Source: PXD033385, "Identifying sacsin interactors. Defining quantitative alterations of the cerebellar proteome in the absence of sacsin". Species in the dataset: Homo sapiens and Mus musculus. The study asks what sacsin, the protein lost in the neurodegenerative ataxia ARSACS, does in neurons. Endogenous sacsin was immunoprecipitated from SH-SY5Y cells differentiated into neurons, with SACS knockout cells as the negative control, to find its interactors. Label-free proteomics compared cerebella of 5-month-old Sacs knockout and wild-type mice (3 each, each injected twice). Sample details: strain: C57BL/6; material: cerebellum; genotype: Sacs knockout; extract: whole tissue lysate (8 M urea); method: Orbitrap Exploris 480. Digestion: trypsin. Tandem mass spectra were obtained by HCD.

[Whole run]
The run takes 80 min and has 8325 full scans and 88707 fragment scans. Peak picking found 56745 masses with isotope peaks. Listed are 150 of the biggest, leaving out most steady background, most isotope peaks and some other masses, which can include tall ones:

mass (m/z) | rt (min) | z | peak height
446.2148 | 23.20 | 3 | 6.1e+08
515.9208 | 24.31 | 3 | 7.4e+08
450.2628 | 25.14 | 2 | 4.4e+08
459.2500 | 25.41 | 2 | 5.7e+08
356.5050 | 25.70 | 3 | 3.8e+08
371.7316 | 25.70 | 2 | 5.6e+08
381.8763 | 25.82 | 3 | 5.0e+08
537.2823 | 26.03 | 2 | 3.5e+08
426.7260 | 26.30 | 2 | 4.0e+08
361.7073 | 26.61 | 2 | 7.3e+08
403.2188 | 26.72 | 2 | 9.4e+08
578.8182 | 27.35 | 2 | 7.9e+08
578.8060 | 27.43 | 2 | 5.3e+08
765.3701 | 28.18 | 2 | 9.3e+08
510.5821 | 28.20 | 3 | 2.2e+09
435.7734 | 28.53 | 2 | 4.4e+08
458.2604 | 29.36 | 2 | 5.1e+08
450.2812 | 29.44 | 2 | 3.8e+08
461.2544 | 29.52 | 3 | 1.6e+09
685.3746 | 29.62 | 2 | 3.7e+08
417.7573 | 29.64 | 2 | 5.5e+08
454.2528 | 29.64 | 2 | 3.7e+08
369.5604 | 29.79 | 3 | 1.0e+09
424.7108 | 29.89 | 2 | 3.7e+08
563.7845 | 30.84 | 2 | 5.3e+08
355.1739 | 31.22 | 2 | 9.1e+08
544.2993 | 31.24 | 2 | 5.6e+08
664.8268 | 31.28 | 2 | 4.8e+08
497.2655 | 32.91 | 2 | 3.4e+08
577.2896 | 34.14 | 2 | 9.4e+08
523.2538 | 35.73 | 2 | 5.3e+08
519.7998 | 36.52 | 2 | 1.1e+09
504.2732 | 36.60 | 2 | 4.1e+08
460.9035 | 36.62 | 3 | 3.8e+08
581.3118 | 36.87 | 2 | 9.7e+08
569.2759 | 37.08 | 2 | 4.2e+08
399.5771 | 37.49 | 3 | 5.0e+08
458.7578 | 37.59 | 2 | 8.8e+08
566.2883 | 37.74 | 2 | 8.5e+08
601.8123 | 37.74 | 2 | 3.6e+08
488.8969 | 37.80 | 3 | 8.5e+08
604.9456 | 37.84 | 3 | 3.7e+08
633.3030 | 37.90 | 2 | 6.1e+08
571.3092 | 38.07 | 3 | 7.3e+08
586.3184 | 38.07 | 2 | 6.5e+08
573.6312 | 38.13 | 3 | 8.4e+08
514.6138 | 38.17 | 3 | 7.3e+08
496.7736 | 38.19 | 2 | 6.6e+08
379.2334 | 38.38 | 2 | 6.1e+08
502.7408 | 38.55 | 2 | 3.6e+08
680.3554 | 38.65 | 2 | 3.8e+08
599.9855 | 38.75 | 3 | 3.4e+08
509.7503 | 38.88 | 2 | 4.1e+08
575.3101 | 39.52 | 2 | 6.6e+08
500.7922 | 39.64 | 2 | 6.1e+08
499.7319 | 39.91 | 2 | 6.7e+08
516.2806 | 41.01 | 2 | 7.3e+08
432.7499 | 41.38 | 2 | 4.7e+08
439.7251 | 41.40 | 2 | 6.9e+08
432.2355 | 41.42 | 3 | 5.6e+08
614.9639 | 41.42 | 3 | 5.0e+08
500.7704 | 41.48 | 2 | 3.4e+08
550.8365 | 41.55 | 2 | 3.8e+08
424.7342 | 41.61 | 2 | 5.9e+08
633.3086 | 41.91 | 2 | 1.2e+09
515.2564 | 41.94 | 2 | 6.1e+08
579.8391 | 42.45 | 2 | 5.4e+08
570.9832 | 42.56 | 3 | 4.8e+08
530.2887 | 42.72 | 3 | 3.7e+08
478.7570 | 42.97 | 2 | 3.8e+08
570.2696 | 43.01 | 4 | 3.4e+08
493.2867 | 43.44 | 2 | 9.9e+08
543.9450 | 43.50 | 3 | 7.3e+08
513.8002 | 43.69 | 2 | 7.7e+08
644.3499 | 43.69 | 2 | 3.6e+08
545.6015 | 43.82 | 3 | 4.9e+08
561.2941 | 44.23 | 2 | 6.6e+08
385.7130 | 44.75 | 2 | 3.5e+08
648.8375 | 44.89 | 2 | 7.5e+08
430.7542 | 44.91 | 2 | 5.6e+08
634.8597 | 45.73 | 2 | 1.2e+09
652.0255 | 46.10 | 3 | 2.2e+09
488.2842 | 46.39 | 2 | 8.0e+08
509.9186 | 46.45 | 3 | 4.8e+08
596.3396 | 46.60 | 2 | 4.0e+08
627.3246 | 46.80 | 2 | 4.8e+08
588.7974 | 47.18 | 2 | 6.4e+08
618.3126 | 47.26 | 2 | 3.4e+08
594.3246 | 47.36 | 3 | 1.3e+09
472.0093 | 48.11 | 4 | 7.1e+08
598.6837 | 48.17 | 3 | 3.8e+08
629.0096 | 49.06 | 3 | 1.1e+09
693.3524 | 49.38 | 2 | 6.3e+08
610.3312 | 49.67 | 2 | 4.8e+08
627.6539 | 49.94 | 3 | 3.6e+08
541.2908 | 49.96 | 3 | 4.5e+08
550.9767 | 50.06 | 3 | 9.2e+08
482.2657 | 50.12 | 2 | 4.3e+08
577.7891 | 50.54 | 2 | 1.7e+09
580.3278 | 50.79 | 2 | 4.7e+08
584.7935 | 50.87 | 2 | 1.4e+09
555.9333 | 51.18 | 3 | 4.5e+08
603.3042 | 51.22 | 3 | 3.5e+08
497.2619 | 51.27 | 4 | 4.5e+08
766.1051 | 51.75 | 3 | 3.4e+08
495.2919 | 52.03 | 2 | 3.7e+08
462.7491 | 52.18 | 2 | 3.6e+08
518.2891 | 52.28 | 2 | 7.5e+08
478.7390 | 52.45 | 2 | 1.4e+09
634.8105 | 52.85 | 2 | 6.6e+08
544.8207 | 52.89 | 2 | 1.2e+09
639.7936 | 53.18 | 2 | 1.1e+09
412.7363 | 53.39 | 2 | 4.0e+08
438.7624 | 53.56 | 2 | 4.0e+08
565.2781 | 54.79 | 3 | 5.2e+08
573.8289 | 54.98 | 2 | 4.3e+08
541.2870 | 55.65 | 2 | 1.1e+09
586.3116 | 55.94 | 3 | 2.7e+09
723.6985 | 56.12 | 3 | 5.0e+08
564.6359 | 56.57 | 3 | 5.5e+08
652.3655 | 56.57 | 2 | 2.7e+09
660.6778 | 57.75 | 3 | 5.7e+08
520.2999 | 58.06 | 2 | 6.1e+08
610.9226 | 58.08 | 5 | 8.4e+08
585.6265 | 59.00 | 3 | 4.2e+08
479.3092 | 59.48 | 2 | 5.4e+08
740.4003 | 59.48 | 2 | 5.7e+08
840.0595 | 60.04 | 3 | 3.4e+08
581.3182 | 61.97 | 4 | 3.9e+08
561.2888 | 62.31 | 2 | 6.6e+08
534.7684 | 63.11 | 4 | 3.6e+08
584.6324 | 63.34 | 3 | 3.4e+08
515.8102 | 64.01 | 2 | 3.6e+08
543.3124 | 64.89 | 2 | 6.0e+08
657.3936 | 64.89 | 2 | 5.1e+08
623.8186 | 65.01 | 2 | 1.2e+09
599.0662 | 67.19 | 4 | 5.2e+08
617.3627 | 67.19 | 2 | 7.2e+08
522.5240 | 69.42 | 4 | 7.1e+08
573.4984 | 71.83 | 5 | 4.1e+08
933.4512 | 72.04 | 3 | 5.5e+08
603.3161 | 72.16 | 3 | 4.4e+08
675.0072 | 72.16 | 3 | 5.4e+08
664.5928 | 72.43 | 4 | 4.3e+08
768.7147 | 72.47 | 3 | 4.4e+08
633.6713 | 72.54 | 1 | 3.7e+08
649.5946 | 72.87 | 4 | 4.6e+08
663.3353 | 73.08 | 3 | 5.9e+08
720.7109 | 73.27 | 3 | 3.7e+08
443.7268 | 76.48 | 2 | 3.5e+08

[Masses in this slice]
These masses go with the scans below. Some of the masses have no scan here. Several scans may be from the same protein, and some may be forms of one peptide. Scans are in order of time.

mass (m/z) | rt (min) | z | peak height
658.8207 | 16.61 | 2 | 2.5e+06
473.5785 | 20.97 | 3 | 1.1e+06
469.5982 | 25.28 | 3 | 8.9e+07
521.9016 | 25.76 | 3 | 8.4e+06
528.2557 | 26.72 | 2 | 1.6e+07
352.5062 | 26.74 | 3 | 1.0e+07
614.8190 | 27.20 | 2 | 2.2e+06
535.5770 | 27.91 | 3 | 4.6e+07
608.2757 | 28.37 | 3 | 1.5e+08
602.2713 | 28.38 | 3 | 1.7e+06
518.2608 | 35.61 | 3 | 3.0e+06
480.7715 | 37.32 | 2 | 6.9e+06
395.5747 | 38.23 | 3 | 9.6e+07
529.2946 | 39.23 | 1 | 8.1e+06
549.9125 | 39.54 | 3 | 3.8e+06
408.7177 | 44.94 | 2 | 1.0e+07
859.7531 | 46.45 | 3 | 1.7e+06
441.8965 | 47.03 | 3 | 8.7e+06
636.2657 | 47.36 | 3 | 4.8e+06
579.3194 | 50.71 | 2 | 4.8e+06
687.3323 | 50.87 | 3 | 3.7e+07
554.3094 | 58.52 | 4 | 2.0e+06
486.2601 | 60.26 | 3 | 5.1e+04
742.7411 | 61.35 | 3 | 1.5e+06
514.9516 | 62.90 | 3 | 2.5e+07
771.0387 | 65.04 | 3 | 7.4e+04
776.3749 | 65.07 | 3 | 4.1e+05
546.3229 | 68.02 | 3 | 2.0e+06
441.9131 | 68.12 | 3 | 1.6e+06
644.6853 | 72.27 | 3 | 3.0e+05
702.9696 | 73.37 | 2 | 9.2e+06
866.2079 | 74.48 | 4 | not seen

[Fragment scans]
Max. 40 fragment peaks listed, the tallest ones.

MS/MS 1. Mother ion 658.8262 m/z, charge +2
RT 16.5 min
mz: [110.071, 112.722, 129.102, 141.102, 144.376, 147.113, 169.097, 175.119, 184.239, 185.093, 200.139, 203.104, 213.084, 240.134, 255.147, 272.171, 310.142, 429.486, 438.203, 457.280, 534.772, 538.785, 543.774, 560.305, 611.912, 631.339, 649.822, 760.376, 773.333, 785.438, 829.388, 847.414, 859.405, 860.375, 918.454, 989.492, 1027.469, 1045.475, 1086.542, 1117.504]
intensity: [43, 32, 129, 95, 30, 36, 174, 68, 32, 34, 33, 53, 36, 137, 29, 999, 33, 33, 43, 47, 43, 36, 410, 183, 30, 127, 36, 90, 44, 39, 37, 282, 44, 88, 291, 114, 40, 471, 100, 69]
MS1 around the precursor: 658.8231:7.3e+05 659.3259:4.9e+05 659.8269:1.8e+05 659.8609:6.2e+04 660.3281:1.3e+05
Annotated peaks: 175.119 = y1; 185.093 = DP-28 internal; 200.139 = b2; 213.084 = DP internal; 255.147 = y2-17; 272.171 = y2; 457.280 = b5; 649.822 = precursor-18^2; 773.333 = y7; 859.405 = b9; 860.375 = y8; 1027.469 = b11-18; 1045.475 = b11; 1117.504 = y11
Proposed peptide: KATGVSAEDADPR (very strong)
Protein: Oxidation resistance protein 1 (Oxr1, Q4KMM3)

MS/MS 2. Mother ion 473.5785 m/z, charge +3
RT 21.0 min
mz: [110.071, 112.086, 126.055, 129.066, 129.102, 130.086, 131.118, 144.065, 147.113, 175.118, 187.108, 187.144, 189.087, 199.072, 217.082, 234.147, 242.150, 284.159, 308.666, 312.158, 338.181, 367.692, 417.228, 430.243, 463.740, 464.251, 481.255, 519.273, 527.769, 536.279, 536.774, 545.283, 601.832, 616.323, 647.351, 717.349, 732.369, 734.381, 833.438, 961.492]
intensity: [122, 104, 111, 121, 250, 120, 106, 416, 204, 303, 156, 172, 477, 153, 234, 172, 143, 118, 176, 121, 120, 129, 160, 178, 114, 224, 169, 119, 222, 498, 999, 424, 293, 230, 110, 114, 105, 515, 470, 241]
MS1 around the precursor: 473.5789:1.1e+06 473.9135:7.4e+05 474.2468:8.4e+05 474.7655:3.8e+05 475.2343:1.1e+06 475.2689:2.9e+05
Annotated peaks: 112.086 = imm R-17; 129.102 = y1-18; 130.086 = y1-17; 147.113 = y1; 187.108 = VS internal; 189.087 = a2; 199.072 = b2-18; 217.082 = b2; 234.147 = y2; 242.150 = IQ internal; 312.158 = b3-18; 367.692 = y6^2; 417.228 = y7^2; 481.255 = y8^2; 536.279 = y9-18^2; 536.774 = y9-17^2; 545.283 = y9^2; 601.832 = y10^2; 647.351 = y5; 717.349 = y6-17; 734.381 = y6; 833.438 = y7; 961.492 = y8
Proposed peptide: DTIQQVSQRESK (very strong)
Protein: Oxidation resistance protein 1 (Oxr1, Q4KMM3)

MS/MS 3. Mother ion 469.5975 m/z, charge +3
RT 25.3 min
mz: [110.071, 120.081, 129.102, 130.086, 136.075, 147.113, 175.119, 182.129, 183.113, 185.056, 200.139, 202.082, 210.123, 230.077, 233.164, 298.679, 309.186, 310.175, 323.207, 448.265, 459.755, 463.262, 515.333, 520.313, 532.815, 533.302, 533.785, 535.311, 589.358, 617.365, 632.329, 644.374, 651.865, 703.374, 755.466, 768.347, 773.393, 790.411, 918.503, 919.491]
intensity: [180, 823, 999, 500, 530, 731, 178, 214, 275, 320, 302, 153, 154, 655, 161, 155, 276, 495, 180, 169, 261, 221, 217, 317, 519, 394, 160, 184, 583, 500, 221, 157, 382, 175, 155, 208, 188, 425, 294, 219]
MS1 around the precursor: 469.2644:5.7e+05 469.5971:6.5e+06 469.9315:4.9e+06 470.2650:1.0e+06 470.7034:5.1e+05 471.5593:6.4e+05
Annotated peaks: 129.102 = y1-18; 130.086 = y1-17; 136.075 = imm Y; 147.113 = y1; 202.082 = a2; 230.077 = b2; 309.186 = y5^2; 310.175 = y2; 323.207 = KPP internal; 448.265 = YRK internal; 520.313 = y4; 532.815 = y8^2; 589.358 = y9^2; 617.365 = y5; 773.393 = b6-17
Proposed peptide: DNIYRKPPIYK (very strong)
Protein: Actin-binding LIM protein 2 (Ablim2, Q8BL65)

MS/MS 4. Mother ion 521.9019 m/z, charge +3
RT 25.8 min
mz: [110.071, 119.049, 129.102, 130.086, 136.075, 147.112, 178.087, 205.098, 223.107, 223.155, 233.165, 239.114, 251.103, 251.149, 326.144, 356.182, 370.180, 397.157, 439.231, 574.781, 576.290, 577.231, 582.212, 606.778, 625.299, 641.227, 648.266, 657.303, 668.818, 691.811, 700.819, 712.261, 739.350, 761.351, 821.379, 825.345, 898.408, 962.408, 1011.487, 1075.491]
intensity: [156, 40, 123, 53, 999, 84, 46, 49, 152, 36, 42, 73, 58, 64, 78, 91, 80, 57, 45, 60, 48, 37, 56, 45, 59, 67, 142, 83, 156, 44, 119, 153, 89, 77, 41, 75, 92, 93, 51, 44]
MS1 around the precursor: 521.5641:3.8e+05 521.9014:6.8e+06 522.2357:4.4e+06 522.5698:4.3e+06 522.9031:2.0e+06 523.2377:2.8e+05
Annotated peaks: 110.071 = imm H; 129.102 = y1-18; 130.086 = y1-17; 136.075 = imm Y; 147.112 = y1; 223.107 = a2; 223.155 = HL-28 internal; 239.114 = TH internal; 251.103 = b2; 251.149 = HL internal; 326.144 = STH internal; 370.180 = b6^2; 397.157 = y3; 439.231 = STHL internal; 574.781 = y10-64^2; 577.231 = y5-64; 606.778 = y10^2; 625.299 = y11-64^2; 641.227 = y5; 648.266 = y6-64; 657.303 = y11^2; 668.818 = y12-64^2; 691.811 = y12-18^2; 700.819 = y12^2; 712.261 = y6; 739.350 = b6; 761.351 = y7-64; 825.345 = y7; 898.408 = y8-64; 962.408 = y8; 1011.487 = y9-64; 1075.491 = y9
Proposed peptide: YSTHLHLAEDCM(ox)K (very strong)
Protein: Syntaxin-binding protein 1 (Stxbp1, O08599)

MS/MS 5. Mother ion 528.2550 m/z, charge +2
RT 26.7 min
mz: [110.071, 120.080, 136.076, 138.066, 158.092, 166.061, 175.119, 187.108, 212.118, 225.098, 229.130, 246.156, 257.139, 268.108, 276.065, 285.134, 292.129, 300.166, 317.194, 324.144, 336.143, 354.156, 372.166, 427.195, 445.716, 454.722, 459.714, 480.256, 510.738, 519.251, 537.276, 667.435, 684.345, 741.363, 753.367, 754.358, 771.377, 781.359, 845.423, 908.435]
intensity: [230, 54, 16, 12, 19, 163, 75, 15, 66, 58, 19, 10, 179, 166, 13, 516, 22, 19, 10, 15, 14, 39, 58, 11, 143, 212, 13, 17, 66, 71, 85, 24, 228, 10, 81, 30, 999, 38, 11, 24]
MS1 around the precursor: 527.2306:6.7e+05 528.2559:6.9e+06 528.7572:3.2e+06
Annotated peaks: 110.071 = imm H; 120.080 = imm F; 136.076 = imm Y; 158.092 = y1-17; 175.119 = y1; 225.098 = HS internal; 229.130 = y2-17; 246.156 = y2; 257.139 = a2; 285.134 = b2; 292.129 = SFG internal; 300.166 = y3-17; 317.194 = y3; 354.156 = b3-18; 372.166 = b3; 445.716 = y8-18^2; 454.722 = y8^2; 480.256 = y4; 519.251 = precursor-18^2; 537.276 = y5; 684.345 = y6; 753.367 = y7-18; 754.358 = y7-17; 771.377 = y7; 908.435 = y8
Proposed peptide: FHSFGYAAR (very strong)
Protein: Heat shock 70 kDa protein 12A (Hspa12a, Q8K0U4)

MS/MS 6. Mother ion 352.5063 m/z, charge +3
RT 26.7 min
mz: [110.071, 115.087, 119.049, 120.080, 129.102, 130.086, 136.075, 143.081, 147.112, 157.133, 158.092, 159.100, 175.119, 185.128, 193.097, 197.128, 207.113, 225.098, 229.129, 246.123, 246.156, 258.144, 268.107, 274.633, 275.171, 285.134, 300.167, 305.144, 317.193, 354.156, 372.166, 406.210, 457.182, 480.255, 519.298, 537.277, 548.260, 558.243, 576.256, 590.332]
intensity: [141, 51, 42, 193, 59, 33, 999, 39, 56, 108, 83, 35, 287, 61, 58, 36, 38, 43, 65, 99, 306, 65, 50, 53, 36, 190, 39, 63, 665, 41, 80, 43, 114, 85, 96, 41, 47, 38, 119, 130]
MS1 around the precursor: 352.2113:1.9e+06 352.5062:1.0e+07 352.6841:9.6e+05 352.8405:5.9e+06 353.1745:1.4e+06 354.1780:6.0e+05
Same neutral mass as scan 5, in a different charge state and at about the same time. Recurring here: that scan's b2, b3, y1, y2, y3, y4 and y5.
Annotated peaks: 110.071 = imm H; 115.087 = AA-28 internal; 120.080 = imm F; 136.075 = imm Y; 143.081 = AA internal; 158.092 = y1-17; 159.100 = y3^2; 175.119 = y1; 225.098 = HS internal; 229.129 = y2-17; 246.156 = y2; 285.134 = b2; 300.167 = y3-17; 317.193 = y3; 354.156 = b3-18; 372.166 = b3; 480.255 = y4; 537.277 = y5; 548.260 = a5; 558.243 = b5-18; 576.256 = b5
Proposed peptide: FHSFGYAAR (very strong)
Protein: Heat shock 70 kDa protein 12A (Hspa12a, Q8K0U4)

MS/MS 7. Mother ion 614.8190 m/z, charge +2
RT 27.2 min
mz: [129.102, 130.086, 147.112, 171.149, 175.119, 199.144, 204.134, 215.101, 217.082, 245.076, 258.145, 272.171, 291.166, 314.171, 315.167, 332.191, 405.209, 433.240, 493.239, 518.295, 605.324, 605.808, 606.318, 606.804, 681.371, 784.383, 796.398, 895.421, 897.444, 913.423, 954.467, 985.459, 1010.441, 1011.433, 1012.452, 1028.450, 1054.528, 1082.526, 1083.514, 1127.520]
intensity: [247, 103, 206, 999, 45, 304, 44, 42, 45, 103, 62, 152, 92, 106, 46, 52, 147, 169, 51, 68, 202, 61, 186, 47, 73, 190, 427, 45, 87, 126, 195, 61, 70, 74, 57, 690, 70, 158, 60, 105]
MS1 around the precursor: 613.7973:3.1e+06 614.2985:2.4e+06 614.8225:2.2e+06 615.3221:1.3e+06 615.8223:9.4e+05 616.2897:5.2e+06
Annotated peaks: 129.102 = y1-18; 130.086 = y1-17; 147.112 = y1; 258.145 = y2-17; 315.167 = y3-17; 332.191 = y3; 433.240 = y4; 605.808 = precursor-18^2; 681.371 = b5; 796.398 = b6; 897.444 = b7; 954.467 = b8; 1054.528 = y9-18; 1082.526 = b9
Proposed peptide: RFYTIDTGQK (very strong)
Protein: Oxidation resistance protein 1 (Oxr1, Q4KMM3)

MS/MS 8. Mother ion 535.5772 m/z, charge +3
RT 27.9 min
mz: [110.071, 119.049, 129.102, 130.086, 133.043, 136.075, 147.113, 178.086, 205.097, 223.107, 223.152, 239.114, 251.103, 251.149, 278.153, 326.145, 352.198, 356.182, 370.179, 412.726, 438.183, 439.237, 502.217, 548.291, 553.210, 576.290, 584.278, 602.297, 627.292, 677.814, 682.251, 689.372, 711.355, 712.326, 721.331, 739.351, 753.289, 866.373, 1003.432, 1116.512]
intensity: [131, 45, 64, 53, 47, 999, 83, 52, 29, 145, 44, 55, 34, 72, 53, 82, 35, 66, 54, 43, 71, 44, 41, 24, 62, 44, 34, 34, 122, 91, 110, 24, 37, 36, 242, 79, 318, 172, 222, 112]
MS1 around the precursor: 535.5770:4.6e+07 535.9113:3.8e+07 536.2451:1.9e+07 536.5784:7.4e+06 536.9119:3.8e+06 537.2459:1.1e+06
Against scan 4, this peptide measures about 41.03 Da heavier. The peaks in common include that scan's b2, b6, b6^2 and y1. Moved by the same mass: that scan's y3 to 438.183, y5 to 682.251, y6 to 753.289, y7 to 866.373, y8 to 1003.432.
Annotated peaks: 110.071 = imm H; 129.102 = y1-18; 130.086 = y1-17; 133.043 = imm C(cam); 136.075 = imm Y; 147.113 = y1; 223.107 = a2; 239.114 = TH internal; 251.103 = b2; 251.149 = HL internal; 278.153 = y2; 326.145 = STH internal; 352.198 = THL internal; 370.179 = b6^2; 438.183 = y3; 502.217 = y8^2; 553.210 = y4; 584.278 = b10^2; 602.297 = b5; 627.292 = y10^2; 677.814 = y11^2; 682.251 = y5; 711.355 = a6; 712.326 = y12-18^2; 721.331 = y12^2; 739.351 = b6; 753.289 = y6; 866.373 = y7; 1003.432 = y8; 1116.512 = y9
Proposed peptide: YSTHLHLAEDC(cam)MK (very strong)
Protein: Syntaxin-binding protein 1 (Stxbp1, O08599)

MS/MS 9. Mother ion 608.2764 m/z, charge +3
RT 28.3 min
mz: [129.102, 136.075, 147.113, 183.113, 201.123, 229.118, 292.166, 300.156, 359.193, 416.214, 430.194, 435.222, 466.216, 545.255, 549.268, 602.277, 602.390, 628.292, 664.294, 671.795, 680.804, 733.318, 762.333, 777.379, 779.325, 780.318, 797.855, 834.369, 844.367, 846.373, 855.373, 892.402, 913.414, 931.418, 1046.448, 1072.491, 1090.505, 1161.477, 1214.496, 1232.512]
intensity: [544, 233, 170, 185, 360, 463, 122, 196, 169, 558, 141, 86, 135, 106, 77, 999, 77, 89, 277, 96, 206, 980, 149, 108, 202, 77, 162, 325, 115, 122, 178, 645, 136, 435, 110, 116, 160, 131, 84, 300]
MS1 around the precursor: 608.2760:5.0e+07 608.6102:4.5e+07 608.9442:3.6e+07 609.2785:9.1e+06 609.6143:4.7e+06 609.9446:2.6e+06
Annotated peaks: 129.102 = y1-18; 136.075 = imm Y; 147.113 = y1; 201.123 = a2; 229.118 = b2; 292.166 = YK internal; 300.156 = b3; 359.193 = y3; 416.214 = y4; 430.194 = KADD internal; 466.216 = y9^2; 545.255 = y5; 602.277 = y6; 671.795 = y13-18^2; 680.804 = y13^2; 733.318 = y7; 762.333 = y14^2; 777.379 = b7; 797.855 = y15^2; 834.369 = y8; 846.373 = y16-18^2; 855.373 = y16^2; 892.402 = b8; 913.414 = y9-18; 931.418 = y9; 1046.448 = y10; 1072.491 = b10-18; 1090.505 = b10; 1161.477 = y11; 1214.496 = y12-18; 1232.512 = y12
Proposed peptide: LDAYKADDPTMGEGPDK (very strong)
Protein: Syntaxin-binding protein 1 (Stxbp1, O08599)

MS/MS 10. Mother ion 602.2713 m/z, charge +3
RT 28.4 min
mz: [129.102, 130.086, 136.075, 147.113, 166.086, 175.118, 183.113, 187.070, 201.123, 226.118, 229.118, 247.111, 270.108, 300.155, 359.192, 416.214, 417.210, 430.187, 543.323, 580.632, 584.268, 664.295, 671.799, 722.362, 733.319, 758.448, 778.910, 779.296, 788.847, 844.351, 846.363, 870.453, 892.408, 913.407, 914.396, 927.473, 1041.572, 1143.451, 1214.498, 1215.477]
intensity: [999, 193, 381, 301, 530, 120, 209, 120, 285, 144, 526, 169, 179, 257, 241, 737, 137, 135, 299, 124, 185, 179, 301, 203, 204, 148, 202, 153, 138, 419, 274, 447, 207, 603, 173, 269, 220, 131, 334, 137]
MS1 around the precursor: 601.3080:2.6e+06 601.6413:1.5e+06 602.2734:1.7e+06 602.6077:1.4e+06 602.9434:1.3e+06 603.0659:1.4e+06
Against scan 9, this peptide measures about 18.02 Da lighter. Recurring here: that scan's b2, b3, b8, y1, y3, y4 and y7. Moved by the same mass, divided by the ion's charge: that scan's y9 to 913.407, y11 to 1143.451, y12 to 1214.498, y13^2 to 671.799, y15^2 to 788.847.
Annotated peaks: 129.102 = y1-18; 130.086 = y1-17; 136.075 = imm Y; 147.113 = y1; 187.070 = DA internal; 201.123 = a2; 229.118 = b2; 270.108 = GPD internal; 300.155 = b3; 359.192 = y3; 416.214 = y4; 584.268 = y6-18; 671.799 = y13^2; 733.319 = y7; 788.847 = y15^2; 846.363 = y16^2; 892.408 = b8; 913.407 = y9; 1143.451 = y11; 1214.498 = y12
Proposed peptide: LDAYKADDPT(-h2o)MGEGPDK (moderate); or LDAYKADDPTMGE(-h2o)GPDK (very weak)
Protein: Syntaxin-binding protein 1 (Stxbp1, O08599)

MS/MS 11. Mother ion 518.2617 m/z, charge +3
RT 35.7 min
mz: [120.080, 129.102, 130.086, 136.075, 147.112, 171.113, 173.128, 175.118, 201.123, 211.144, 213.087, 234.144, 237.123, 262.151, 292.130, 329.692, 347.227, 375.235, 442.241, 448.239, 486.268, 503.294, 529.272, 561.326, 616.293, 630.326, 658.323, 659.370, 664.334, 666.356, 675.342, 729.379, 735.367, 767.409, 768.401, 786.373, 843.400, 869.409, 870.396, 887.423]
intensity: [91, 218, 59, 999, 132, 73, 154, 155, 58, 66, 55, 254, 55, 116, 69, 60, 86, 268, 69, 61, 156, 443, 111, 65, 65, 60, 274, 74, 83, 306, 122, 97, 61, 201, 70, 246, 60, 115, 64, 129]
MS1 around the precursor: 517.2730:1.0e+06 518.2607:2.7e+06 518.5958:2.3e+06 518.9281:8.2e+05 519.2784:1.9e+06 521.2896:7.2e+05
Annotated peaks: 136.075 = imm Y; 173.128 = IS-28 internal; 175.118 = y1; 201.123 = IS internal; 262.151 = y2; 292.130 = YQ internal; 375.235 = y3; 442.241 = b3; 448.239 = y7^2; 486.268 = y4-17; 503.294 = y4; 529.272 = b4; 658.323 = b5; 666.356 = y5; 767.409 = y6; 786.373 = b6; 869.409 = b7-18; 870.396 = b7-17; 887.423 = b7
Proposed peptide: (carb)-ERISEQTYQLSR (moderate)
Protein: Syntaxin-binding protein 1 (Stxbp1, O08599), if the peptide is right

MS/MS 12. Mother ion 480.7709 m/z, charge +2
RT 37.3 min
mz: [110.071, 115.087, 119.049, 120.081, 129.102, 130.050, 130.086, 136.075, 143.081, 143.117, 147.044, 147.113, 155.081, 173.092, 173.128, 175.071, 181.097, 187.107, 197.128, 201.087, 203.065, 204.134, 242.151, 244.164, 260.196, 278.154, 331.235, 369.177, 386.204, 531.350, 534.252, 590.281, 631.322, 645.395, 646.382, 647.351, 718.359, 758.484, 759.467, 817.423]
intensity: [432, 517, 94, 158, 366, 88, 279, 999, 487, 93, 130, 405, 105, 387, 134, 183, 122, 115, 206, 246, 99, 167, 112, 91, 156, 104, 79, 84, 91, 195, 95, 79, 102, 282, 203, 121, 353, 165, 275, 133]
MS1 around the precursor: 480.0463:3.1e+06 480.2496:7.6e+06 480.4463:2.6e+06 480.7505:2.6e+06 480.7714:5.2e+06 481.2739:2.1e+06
Annotated peaks: 129.102 = y1-18; 130.086 = y1-17; 147.113 = y1; 175.071 = a2; 203.065 = b2; 260.196 = y2; 331.235 = y3; 386.204 = NSIA internal; 531.350 = y5; 645.395 = y6; 758.484 = y7
Proposed peptide: DSLNSIALK (very strong)
Protein: Oxidation resistance protein 1 (Oxr1, Q4KMM3)

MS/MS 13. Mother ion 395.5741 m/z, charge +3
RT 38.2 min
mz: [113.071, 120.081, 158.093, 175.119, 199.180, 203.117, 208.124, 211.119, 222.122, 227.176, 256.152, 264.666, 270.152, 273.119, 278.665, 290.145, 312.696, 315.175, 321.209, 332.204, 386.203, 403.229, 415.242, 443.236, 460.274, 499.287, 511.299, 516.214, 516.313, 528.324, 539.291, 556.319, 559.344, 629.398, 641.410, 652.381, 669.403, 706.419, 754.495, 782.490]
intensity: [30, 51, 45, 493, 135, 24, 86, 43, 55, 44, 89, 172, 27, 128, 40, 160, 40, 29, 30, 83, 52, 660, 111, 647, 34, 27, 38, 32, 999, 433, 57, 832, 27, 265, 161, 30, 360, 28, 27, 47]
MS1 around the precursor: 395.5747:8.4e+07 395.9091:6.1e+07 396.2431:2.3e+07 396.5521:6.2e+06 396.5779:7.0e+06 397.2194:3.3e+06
Annotated peaks: 158.093 = b3^2; 175.119 = y1; 199.180 = LL-28 internal; 211.119 = b2-17; 222.122 = b4^2; 227.176 = LL internal; 270.152 = b5-17^2; 273.119 = y2-17; 278.665 = b5^2; 290.145 = y2; 315.175 = b3; 386.203 = y3-17; 403.229 = y3; 415.242 = a4; 443.236 = b4; 499.287 = y4-17; 516.313 = y4; 528.324 = a5; 539.291 = b5-17; 556.319 = b5; 629.398 = y5; 641.410 = a6; 652.381 = b6-17; 669.403 = b6; 754.495 = a7; 782.490 = b7
Proposed peptide: ARSQLLILDR (very strong)
Protein: Syntaxin-binding protein 1 (Stxbp1, O08599)

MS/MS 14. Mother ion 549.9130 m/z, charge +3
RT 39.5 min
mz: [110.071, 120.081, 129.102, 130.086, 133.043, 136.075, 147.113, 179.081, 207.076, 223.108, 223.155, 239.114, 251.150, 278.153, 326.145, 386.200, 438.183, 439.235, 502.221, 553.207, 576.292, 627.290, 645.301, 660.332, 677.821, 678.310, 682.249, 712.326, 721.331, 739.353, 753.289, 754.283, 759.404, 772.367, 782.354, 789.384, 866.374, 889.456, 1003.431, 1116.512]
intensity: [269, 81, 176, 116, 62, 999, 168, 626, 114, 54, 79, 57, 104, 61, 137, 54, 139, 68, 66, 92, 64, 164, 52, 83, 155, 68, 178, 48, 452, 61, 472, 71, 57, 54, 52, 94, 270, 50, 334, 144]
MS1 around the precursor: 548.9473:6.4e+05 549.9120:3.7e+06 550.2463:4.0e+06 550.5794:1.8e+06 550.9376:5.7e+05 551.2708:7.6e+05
Against scan 8, the neutral mass is about 43.01 Da heavier. Recurring here: that scan's y6, y7, y8, y8^2, y9, y10^2, y11^2 and y12^2. Moved by the same mass: that scan's b5 to 645.301, b6 to 782.354.
Annotated peaks: 110.071 = imm H; 129.102 = y1-18; 130.086 = y1-17; 133.043 = imm C(cam); 136.075 = imm Y; 147.113 = y1; 179.081 = a1; 207.076 = b1; 223.155 = HL-28 internal; 239.114 = TH internal; 251.150 = HL internal; 278.153 = y2; 326.145 = STH internal; 438.183 = y3; 502.221 = y8^2; 553.207 = y4; 627.290 = y10^2; 645.301 = b5; 677.821 = y11^2; 682.249 = y5; 712.326 = y12-18^2; 721.331 = y12^2; 753.289 = y6; 782.354 = b6; 866.374 = y7; 1003.431 = y8; 1116.512 = y9
Proposed peptide: (carb)-YSTHLHLAEDC(cam)MK (strong)
Protein: Syntaxin-binding protein 1 (Stxbp1, O08599)

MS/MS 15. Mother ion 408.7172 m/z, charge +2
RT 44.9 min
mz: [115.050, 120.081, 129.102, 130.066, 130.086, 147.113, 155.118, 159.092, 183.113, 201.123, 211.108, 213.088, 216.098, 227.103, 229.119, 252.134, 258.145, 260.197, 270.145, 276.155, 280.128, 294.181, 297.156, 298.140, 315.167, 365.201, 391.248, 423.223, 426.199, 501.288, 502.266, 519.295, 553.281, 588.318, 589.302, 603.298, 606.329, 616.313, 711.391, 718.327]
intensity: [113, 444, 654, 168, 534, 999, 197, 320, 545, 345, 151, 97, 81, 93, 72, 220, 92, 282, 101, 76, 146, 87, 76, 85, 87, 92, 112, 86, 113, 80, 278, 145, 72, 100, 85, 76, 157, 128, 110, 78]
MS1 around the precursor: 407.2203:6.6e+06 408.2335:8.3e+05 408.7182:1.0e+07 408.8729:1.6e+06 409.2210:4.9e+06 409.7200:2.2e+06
Annotated peaks: 129.102 = y1-18; 130.086 = y1-17; 147.113 = y1; 183.113 = a2; 201.123 = LS internal; 211.108 = b2; 216.098 = SQ internal; 260.197 = y2; 270.145 = a3; 280.128 = b3-18; 298.140 = b3; 426.199 = b4; 501.288 = y4-18; 502.266 = y4-17; 519.295 = y4; 588.318 = y5-18; 589.302 = y5-17; 606.329 = y5
Proposed peptide: D(-h2o)LSQMLK (strong)
Protein: Syntaxin-binding protein 1 (Stxbp1, O08599) (or a close relative)

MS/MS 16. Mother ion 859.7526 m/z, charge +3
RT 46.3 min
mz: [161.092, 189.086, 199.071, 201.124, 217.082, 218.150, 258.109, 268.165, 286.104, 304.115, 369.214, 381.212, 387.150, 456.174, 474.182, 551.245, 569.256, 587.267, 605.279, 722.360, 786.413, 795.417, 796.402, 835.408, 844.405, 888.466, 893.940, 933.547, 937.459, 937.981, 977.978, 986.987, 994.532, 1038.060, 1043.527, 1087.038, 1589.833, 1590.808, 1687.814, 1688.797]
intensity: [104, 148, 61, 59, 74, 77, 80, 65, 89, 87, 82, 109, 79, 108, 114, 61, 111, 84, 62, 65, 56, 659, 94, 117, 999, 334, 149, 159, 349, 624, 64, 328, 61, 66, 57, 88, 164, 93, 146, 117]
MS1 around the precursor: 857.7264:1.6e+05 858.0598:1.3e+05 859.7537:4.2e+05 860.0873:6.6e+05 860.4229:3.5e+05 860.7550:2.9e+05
Annotated peaks: 161.092 = a2; 189.086 = b2; 199.071 = SE-18 internal; 201.124 = y2-17; 217.082 = SE internal; 218.150 = y2; 258.109 = b3-18; 268.165 = VPA internal; 286.104 = SSE-18 internal; 304.115 = SSE internal; 381.212 = y3; 387.150 = b4-18; 474.182 = b5-18; 587.267 = b6-18; 605.279 = b6; 795.417 = y16-98^2; 835.408 = y16-18^2; 844.405 = y16^2; 888.466 = y18-98^2; 893.940 = y17^2; 933.547 = y8; 937.459 = y18^2; 977.978 = y19-18^2; 986.987 = y19^2; 994.532 = y20-98^2; 1038.060 = y21-98^2; 1043.527 = y20^2; 1087.038 = y21^2; 1589.833 = y16-98; 1687.814 = y16
Proposed peptide: TSSESIVSVPASSTSGS(ph)PSRVIYAK (weak); or TSSESIVSVPASSTS(ph)GSPSRVIYAK (very weak); or TSSESIVSVPASS(ph)TSGSPSRVIYAK (very weak); or TSSESIVSVPAS(ph)STSGSPSRVIYAK (very weak)
Protein: Actin-binding LIM protein 2 (Ablim2, Q8BL65)

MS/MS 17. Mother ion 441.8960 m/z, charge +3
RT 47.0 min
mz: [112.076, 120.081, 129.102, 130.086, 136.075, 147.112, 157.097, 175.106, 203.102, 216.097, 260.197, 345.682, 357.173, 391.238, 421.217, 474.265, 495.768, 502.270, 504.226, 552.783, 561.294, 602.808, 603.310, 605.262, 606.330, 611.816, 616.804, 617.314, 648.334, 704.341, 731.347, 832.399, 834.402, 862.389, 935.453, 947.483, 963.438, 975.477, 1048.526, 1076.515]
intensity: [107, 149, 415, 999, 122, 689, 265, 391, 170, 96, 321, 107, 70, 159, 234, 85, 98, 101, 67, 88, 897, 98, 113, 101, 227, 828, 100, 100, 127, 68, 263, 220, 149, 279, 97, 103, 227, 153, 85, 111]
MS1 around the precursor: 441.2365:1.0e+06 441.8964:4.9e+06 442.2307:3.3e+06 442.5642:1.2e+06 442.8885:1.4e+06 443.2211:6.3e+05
Relative to scan 15, this peptide measures about 507.25 Da heavier. Recurring here: that scan's y1, y2 and y5.
Annotated peaks: 129.102 = y1-18; 130.086 = y1-17; 147.112 = y1; 175.106 = a2; 203.102 = b2; 216.097 = SQ internal; 260.197 = y2; 391.238 = y3; 495.768 = y8^2; 502.270 = y4-17; 504.226 = TMRD internal; 552.783 = y9-17^2; 561.294 = y9^2; 602.808 = y10-18^2; 603.310 = y10-17^2; 605.262 = b5; 606.330 = y5; 611.816 = y10^2
Proposed peptide: TTMRDLSQMLK (very strong)
Protein: Syntaxin-binding protein 1 (Stxbp1, O08599)

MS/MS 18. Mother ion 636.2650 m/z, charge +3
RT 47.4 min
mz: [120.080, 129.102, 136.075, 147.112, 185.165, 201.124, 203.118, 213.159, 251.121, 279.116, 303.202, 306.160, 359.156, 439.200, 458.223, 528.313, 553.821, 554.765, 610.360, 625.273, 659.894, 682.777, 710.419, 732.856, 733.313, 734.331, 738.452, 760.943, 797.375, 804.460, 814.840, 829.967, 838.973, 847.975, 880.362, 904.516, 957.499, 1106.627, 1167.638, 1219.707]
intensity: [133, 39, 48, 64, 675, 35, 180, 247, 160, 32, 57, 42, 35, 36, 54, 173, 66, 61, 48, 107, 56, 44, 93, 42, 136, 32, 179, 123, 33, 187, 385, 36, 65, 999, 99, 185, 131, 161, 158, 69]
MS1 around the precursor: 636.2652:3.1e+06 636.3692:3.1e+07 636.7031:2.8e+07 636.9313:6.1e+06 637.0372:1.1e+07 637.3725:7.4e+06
Annotated peaks: 120.080 = imm F; 136.075 = imm Y; 251.121 = a2; 279.116 = b2; 306.160 = y2; 439.200 = y7^2; 625.273 = y10^2; 733.313 = y12^2; 814.840 = y13^2; 880.362 = y14^2
Proposed peptide: FMYTDWADRDNGEMR (very strong)
Protein: Neuroligin-2 (Nlgn2, Q69ZK9)
Probably co-isolated: VLSSTTVLPRDPLPQGVK, 3+, precursor 636.37. Ions: 147.112 = y1; 213.159 = b2; 303.202 = y3; 528.313 = y5; 738.452 = y7; 1106.627 = y10

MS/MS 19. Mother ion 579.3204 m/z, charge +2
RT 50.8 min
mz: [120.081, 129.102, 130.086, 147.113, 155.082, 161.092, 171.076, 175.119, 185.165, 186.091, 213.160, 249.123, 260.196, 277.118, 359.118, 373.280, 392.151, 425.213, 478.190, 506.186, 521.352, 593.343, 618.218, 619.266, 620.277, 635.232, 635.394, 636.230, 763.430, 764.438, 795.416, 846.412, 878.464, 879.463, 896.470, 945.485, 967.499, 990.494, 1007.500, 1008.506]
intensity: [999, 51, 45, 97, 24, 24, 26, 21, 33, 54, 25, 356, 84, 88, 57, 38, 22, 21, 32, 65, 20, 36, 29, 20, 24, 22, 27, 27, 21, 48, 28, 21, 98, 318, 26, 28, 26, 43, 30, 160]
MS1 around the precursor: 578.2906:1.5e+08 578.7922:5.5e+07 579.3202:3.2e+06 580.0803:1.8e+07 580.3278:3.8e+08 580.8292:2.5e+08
Annotated peaks: no ion series assigned
Proposed peptide: none found

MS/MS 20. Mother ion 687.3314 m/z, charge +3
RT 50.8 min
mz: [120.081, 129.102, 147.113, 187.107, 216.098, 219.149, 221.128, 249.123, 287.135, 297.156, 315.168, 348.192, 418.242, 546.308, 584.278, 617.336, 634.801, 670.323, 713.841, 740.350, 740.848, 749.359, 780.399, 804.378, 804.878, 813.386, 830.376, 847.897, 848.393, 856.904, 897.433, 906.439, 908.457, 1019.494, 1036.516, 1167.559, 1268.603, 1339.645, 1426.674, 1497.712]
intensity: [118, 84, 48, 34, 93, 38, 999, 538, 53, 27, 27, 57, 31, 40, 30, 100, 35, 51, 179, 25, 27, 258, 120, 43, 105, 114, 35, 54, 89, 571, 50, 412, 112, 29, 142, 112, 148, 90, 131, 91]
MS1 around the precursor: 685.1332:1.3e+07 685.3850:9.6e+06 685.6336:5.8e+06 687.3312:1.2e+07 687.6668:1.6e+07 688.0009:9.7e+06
Annotated peaks: 120.081 = imm F; 129.102 = y1-18; 147.113 = y1; 187.107 = VS internal; 216.098 = SQ internal; 221.128 = a2; 249.123 = b2; 287.135 = SQA internal; 297.156 = VSQ-18 internal; 315.168 = VSQ internal; 348.192 = b3; 418.242 = y3; 584.278 = y9^2; 617.336 = y5; 634.801 = y10^2; 670.323 = y11^2; 713.841 = y12^2; 740.350 = y13-18^2; 740.848 = y13-17^2; 749.359 = y13^2; 780.399 = y6; 804.378 = y14-18^2; 804.878 = y14-17^2; 813.386 = y14^2; 847.897 = y15-18^2; 848.393 = y15-17^2; 856.904 = y15^2; 897.433 = y16-18^2; 906.439 = y16^2; 908.457 = y7; 1019.494 = y8-17; 1036.516 = y8; 1167.559 = y9; 1268.603 = y10; 1339.645 = y11; 1426.674 = y12; 1497.712 = y13
Proposed peptide: TFVSQASATMQQYAQRDK (very strong)
Protein: Oxidation resistance protein 1 (Oxr1, Q4KMM3)

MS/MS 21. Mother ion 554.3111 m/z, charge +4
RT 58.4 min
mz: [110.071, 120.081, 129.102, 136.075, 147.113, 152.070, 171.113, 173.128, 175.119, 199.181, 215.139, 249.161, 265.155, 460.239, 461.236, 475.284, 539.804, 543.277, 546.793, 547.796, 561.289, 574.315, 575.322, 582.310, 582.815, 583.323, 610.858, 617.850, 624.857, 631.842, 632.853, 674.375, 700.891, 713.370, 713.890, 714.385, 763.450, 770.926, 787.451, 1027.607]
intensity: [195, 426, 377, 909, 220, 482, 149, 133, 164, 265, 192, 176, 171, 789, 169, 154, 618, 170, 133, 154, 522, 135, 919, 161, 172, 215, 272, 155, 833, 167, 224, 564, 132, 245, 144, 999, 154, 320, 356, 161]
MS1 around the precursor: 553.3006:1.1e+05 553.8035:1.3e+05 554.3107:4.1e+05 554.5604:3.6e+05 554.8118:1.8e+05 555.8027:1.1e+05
Annotated peaks: no ion series assigned
Proposed peptide: no reliable match

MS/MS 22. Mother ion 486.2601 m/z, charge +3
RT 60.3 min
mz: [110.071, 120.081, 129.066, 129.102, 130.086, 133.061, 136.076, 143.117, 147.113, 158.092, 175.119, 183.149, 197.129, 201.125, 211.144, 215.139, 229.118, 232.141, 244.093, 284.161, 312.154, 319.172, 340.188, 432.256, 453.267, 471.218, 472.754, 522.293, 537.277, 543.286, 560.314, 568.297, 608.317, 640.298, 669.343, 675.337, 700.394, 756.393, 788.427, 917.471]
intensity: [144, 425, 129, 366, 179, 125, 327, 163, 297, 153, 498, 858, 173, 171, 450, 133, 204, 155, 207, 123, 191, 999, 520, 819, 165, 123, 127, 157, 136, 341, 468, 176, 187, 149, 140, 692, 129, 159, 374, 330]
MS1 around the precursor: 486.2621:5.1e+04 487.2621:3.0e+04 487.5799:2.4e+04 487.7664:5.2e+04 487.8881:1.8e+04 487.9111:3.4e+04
Annotated peaks: 158.092 = y1-17; 175.119 = y1; 183.149 = LP-28 internal; 201.125 = SL internal; 211.144 = LP internal; 229.118 = LD internal; 232.141 = y2; 244.093 = DQ internal; 312.154 = b3-18; 319.172 = y3; 340.188 = PIE internal; 432.256 = y4; 453.267 = LPIE internal; 522.293 = b5-18; 543.286 = y5-17; 560.314 = y5; 568.297 = PIELD internal; 669.343 = b6; 675.337 = y6; 788.427 = y7; 917.471 = y8
Proposed peptide: ESLPIELDQLSGR (very strong)
Protein: Oxidation resistance protein 1 (Oxr1, Q4KMM3)

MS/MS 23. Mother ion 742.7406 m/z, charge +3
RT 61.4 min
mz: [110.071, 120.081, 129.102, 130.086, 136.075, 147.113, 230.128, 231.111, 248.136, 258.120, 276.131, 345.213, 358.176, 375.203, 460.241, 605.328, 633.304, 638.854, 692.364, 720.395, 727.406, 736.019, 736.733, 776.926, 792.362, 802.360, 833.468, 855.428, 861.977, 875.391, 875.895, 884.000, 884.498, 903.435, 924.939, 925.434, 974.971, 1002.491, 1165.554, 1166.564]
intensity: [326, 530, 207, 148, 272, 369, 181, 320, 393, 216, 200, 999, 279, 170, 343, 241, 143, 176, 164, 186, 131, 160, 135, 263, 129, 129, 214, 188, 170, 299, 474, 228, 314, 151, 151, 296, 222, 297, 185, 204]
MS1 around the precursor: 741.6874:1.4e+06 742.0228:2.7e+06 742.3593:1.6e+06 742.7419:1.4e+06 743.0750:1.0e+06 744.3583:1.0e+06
Annotated peaks: 129.102 = y1-18; 130.086 = y1-17; 136.075 = imm Y; 147.113 = y1; 460.241 = y4; 638.854 = b11^2; 720.395 = b12^2; 736.733 = precursor-18^3; 776.926 = b13^2; 833.468 = b14^2; 884.000 = b15^2; 884.498 = b15^2 isotope
Proposed peptide: RREPLPS(fo)LEAVYLITPSEK (very weak)
Protein: Syntaxin-binding protein 1 (Stxbp1, O08599), if the peptide is right

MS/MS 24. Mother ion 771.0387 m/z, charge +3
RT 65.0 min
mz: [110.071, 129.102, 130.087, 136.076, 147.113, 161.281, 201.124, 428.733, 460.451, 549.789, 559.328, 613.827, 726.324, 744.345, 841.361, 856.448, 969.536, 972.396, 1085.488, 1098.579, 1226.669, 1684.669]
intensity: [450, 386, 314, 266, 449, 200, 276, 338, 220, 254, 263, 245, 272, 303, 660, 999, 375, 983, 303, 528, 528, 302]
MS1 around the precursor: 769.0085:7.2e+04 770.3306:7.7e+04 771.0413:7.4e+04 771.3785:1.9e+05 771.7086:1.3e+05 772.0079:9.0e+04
Annotated peaks: 129.102 = y1-18; 130.087 = y1-17; 147.113 = y1; 428.733 = b8^2; 549.789 = b10^2; 559.328 = b5; 613.827 = b11^2; 726.324 = y6; 841.361 = y7; 856.448 = b8; 969.536 = b9; 972.396 = y8; 1085.488 = y9; 1098.579 = b10
Proposed peptide: TTTRVPAELEQIMDSDTFEK (strong)
Protein: CAAX prenyl protease 1 homolog (Zmpste24, Q80W54)

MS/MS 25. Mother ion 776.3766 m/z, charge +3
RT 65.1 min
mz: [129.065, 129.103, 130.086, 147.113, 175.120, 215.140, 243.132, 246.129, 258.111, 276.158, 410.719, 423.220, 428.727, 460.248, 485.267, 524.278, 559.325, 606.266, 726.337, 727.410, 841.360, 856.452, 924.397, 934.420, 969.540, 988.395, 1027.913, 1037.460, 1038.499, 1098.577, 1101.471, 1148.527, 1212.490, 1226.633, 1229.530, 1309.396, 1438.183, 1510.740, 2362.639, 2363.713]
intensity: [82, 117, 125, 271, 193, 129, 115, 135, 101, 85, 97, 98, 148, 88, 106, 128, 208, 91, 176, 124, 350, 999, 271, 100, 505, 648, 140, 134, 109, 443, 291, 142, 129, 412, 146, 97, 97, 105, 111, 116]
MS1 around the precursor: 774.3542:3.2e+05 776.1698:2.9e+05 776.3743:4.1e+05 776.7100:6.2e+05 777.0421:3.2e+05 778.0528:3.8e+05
Against scan 24, the neutral mass is about 16.01 Da heavier. The peaks in common include scan 24's b5, b8, b8^2, b9, b10, y1, y6 and y7. Moved by the same mass: scan 24's y8 to 988.395.
Annotated peaks: 129.103 = y1-18; 130.086 = y1-17; 147.113 = y1; 215.140 = EL-28 internal; 243.132 = EL internal; 258.111 = EQ internal; 276.158 = y2; 423.220 = y3; 428.727 = b8^2; 460.248 = b4; 485.267 = b9^2; 524.278 = y4; 559.325 = b5; 606.266 = y10-18^2; 726.337 = y6; 727.410 = b7; 841.360 = y7; 856.452 = b8; 924.397 = y8-64; 934.420 = y16^2; 969.540 = b9; 988.395 = y8; 1098.577 = b10; 1101.471 = y9; 1212.490 = y10-17; 1226.633 = b11; 1229.530 = y10
Proposed peptide: TTTRVPAELEQIM(ox)DSDTFEK (very strong)
Protein: CAAX prenyl protease 1 homolog (Zmpste24, Q80W54)

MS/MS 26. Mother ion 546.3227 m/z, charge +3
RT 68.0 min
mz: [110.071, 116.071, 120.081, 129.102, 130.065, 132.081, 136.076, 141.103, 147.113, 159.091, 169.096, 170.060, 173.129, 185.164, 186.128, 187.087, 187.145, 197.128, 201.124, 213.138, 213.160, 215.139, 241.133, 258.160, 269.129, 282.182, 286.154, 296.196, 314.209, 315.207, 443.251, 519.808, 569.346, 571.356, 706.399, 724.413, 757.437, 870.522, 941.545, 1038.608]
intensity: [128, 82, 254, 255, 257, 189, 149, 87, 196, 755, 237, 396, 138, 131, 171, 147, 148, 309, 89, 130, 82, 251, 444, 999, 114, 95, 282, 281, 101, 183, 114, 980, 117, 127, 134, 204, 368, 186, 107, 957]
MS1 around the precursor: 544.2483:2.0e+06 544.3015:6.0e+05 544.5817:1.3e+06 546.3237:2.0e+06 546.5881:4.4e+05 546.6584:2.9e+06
Annotated peaks: 129.102 = y1-18; 141.103 = PA-28 internal; 147.113 = y1; 159.091 = imm W; 169.096 = PA internal; 185.164 = VI-28 internal; 187.145 = IT-28 internal; 197.128 = VP internal; 201.124 = y2-17; 213.160 = VI internal; 215.139 = IT internal; 258.160 = a2; 282.182 = PAI internal; 286.154 = b2; 296.196 = VIT-18 internal; 314.209 = VIT internal; 315.207 = y3; 519.808 = y9^2; 569.346 = y10^2; 571.356 = y5; 724.413 = PAIWKQ internal; 757.437 = y6; 870.522 = y7; 941.545 = y8; 1038.608 = y9
Proposed peptide: WVITVPAIWKQPAK (weak); or WVLTVPAIWKQPAK (weak)
Protein: Heat shock 70 kDa protein 12A (Hspa12a, Q8K0U4) (or a close relative)

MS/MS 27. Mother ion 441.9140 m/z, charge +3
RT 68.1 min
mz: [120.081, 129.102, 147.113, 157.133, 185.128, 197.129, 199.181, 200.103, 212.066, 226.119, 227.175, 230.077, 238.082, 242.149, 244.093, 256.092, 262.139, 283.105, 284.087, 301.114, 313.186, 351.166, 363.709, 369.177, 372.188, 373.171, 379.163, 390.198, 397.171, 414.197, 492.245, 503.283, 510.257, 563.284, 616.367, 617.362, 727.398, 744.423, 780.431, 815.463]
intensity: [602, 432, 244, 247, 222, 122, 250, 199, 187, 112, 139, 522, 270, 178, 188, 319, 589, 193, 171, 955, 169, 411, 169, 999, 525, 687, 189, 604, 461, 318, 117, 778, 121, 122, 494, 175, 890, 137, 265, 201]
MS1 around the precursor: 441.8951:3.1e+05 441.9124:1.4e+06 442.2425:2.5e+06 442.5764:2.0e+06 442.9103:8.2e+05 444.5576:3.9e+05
Annotated peaks: no ion series assigned
Proposed peptide: no reliable match

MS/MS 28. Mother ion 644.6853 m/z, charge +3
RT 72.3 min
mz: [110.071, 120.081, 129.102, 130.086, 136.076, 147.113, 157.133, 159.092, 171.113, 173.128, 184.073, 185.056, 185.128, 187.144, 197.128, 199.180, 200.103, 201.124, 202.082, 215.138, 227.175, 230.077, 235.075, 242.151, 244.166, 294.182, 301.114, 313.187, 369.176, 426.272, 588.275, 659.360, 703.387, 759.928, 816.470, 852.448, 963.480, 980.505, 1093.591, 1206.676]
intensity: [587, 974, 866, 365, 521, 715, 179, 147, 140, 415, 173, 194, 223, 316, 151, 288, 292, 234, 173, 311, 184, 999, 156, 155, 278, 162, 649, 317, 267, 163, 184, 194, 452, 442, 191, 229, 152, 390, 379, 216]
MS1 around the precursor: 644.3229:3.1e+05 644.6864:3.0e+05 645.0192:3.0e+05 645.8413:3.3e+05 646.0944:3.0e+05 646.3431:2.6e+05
Annotated peaks: 129.102 = y1-18; 130.086 = y1-17; 136.076 = imm Y; 147.113 = y1; 157.133 = AL-28 internal; 185.128 = AL internal; 199.180 = LL-28 internal; 200.103 = AQ internal; 202.082 = a2; 227.175 = LL internal; 230.077 = b2; 242.151 = QL internal; 301.114 = b3; 313.187 = LAQ internal; 426.272 = LLAQ internal; 659.360 = y11-17^2; 703.387 = y12^2; 759.928 = y13^2; 816.470 = y14^2; 852.448 = y7; 963.480 = y8-17; 980.505 = y8; 1093.591 = y9; 1206.676 = y10
Proposed peptide: DNALLAQLIQDKLDAYK (very strong)
Protein: Syntaxin-binding protein 1 (Stxbp1, O08599)

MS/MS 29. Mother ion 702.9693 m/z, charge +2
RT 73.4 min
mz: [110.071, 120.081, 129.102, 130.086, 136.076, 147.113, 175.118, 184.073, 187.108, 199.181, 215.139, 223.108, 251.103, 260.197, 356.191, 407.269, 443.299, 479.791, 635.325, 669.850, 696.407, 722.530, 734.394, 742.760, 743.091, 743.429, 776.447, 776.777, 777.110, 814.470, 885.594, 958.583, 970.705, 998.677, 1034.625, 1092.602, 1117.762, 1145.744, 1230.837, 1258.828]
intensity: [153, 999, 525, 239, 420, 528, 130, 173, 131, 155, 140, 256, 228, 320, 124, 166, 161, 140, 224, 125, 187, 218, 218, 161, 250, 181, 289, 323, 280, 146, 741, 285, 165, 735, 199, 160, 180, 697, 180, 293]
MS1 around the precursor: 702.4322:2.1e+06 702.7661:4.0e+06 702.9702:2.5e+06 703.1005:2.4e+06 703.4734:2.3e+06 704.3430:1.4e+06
Annotated peaks: 120.081 = imm F; 129.102 = y1-18; 130.086 = y1-17; 136.076 = imm Y; 147.113 = y1; 260.197 = y2; 407.269 = y3; 443.299 = b7^2; 722.530 = b6; 885.594 = b7; 998.677 = b8; 1145.744 = b9; 1230.837 = a10; 1258.828 = b10
Proposed peptide: IRIILLYIFLK (very strong)
Protein: Syntaxin-binding protein 1 (Stxbp1, O08599)

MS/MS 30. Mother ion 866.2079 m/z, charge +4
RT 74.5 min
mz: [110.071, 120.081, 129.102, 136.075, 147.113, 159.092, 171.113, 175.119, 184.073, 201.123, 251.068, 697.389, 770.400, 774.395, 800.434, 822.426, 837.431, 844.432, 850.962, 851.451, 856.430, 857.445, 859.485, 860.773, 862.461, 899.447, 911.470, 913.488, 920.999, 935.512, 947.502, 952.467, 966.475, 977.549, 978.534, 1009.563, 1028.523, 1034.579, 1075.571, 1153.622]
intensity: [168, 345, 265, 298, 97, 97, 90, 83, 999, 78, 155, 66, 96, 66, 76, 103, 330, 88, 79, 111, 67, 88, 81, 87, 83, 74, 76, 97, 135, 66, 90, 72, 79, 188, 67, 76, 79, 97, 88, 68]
Annotated peaks: no ion series assigned
Proposed peptide: no confident match

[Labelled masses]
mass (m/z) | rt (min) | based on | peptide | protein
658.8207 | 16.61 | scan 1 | KATGVSAEDADPR | Oxr1
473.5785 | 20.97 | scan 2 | DTIQQVSQRESK | Oxr1
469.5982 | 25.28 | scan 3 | DNIYRKPPIYK | Ablim2
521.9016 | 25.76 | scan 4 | YSTHLHLAEDCM(ox)K | Stxbp1
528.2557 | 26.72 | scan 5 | FHSFGYAAR | Hspa12a
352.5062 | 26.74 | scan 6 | FHSFGYAAR | Hspa12a
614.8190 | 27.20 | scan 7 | RFYTIDTGQK | Oxr1
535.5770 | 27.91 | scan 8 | YSTHLHLAEDC(cam)MK | Stxbp1
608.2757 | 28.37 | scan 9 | LDAYKADDPTMGEGPDK | Stxbp1
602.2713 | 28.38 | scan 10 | LDAYKADDPT(-h2o)MGEGPDK (site uncertain) | Stxbp1
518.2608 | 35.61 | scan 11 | (carb)-ERISEQTYQLSR (uncertain) | Stxbp1, if the peptide is right
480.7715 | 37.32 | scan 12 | DSLNSIALK | Oxr1
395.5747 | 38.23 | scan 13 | ARSQLLILDR | Stxbp1
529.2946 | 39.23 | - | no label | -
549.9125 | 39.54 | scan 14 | (carb)-YSTHLHLAEDC(cam)MK | Stxbp1
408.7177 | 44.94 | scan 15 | D(-h2o)LSQMLK | Stxbp1 (or a close relative)
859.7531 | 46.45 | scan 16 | TSSESIVSVPASSTSGS(ph)PSRVIYAK (site uncertain) | Ablim2
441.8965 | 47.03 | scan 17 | TTMRDLSQMLK | Stxbp1
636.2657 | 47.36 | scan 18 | FMYTDWADRDNGEMR | Nlgn2
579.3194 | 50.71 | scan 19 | no label | -
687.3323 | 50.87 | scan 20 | TFVSQASATMQQYAQRDK | Oxr1
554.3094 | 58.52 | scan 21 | no label | -
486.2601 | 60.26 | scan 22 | ESLPIELDQLSGR | Oxr1
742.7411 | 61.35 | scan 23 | RREPLPS(fo)LEAVYLITPSEK (only a guess) | Stxbp1, if the peptide is right
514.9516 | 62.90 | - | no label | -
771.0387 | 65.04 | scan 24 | TTTRVPAELEQIMDSDTFEK | Zmpste24
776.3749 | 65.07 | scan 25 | TTTRVPAELEQIM(ox)DSDTFEK | Zmpste24
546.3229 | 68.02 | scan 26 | WVITVPAIWKQPAK (I or L uncertain) | Hspa12a (or a close relative)
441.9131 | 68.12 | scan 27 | no label | -
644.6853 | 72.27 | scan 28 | DNALLAQLIQDKLDAYK | Stxbp1
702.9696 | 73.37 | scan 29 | IRIILLYIFLK | Stxbp1
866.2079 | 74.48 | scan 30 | no label | -

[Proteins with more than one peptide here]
- Scans 1, 2, 7, 12, 20 and 22: 6 peptides of Oxidation resistance protein 1 (Oxr1, Q4KMM3). These scans cover residues 69-78, 106-114, 284-296, 303-315, 512-523 and 562-579 of its 866 residues.
- Scans 3 and 16: 2 peptides of Actin-binding LIM protein 2 (Ablim2, Q8BL65). These scans cover residues 278-302 and 430-440 of its 612 residues.
- Scans 4, 8, 9, 10, 13, 14, 15, 17, 28 and 29: 7 peptides of Syntaxin-binding protein 1 (Stxbp1, O08599). These scans cover residues 197-235, 322-332, 344-356 and 405-415 of its 594 residues. 1 of the peptides could also come from a close relative. Scans 11 and 23 may belong here too.
- Scans 5, 6 and 26: 2 peptides of Heat shock 70 kDa protein 12A (Hspa12a, Q8K0U4). These scans cover residues 111-119 and 199-212 of its 675 residues. 1 of the peptides could also come from a close relative.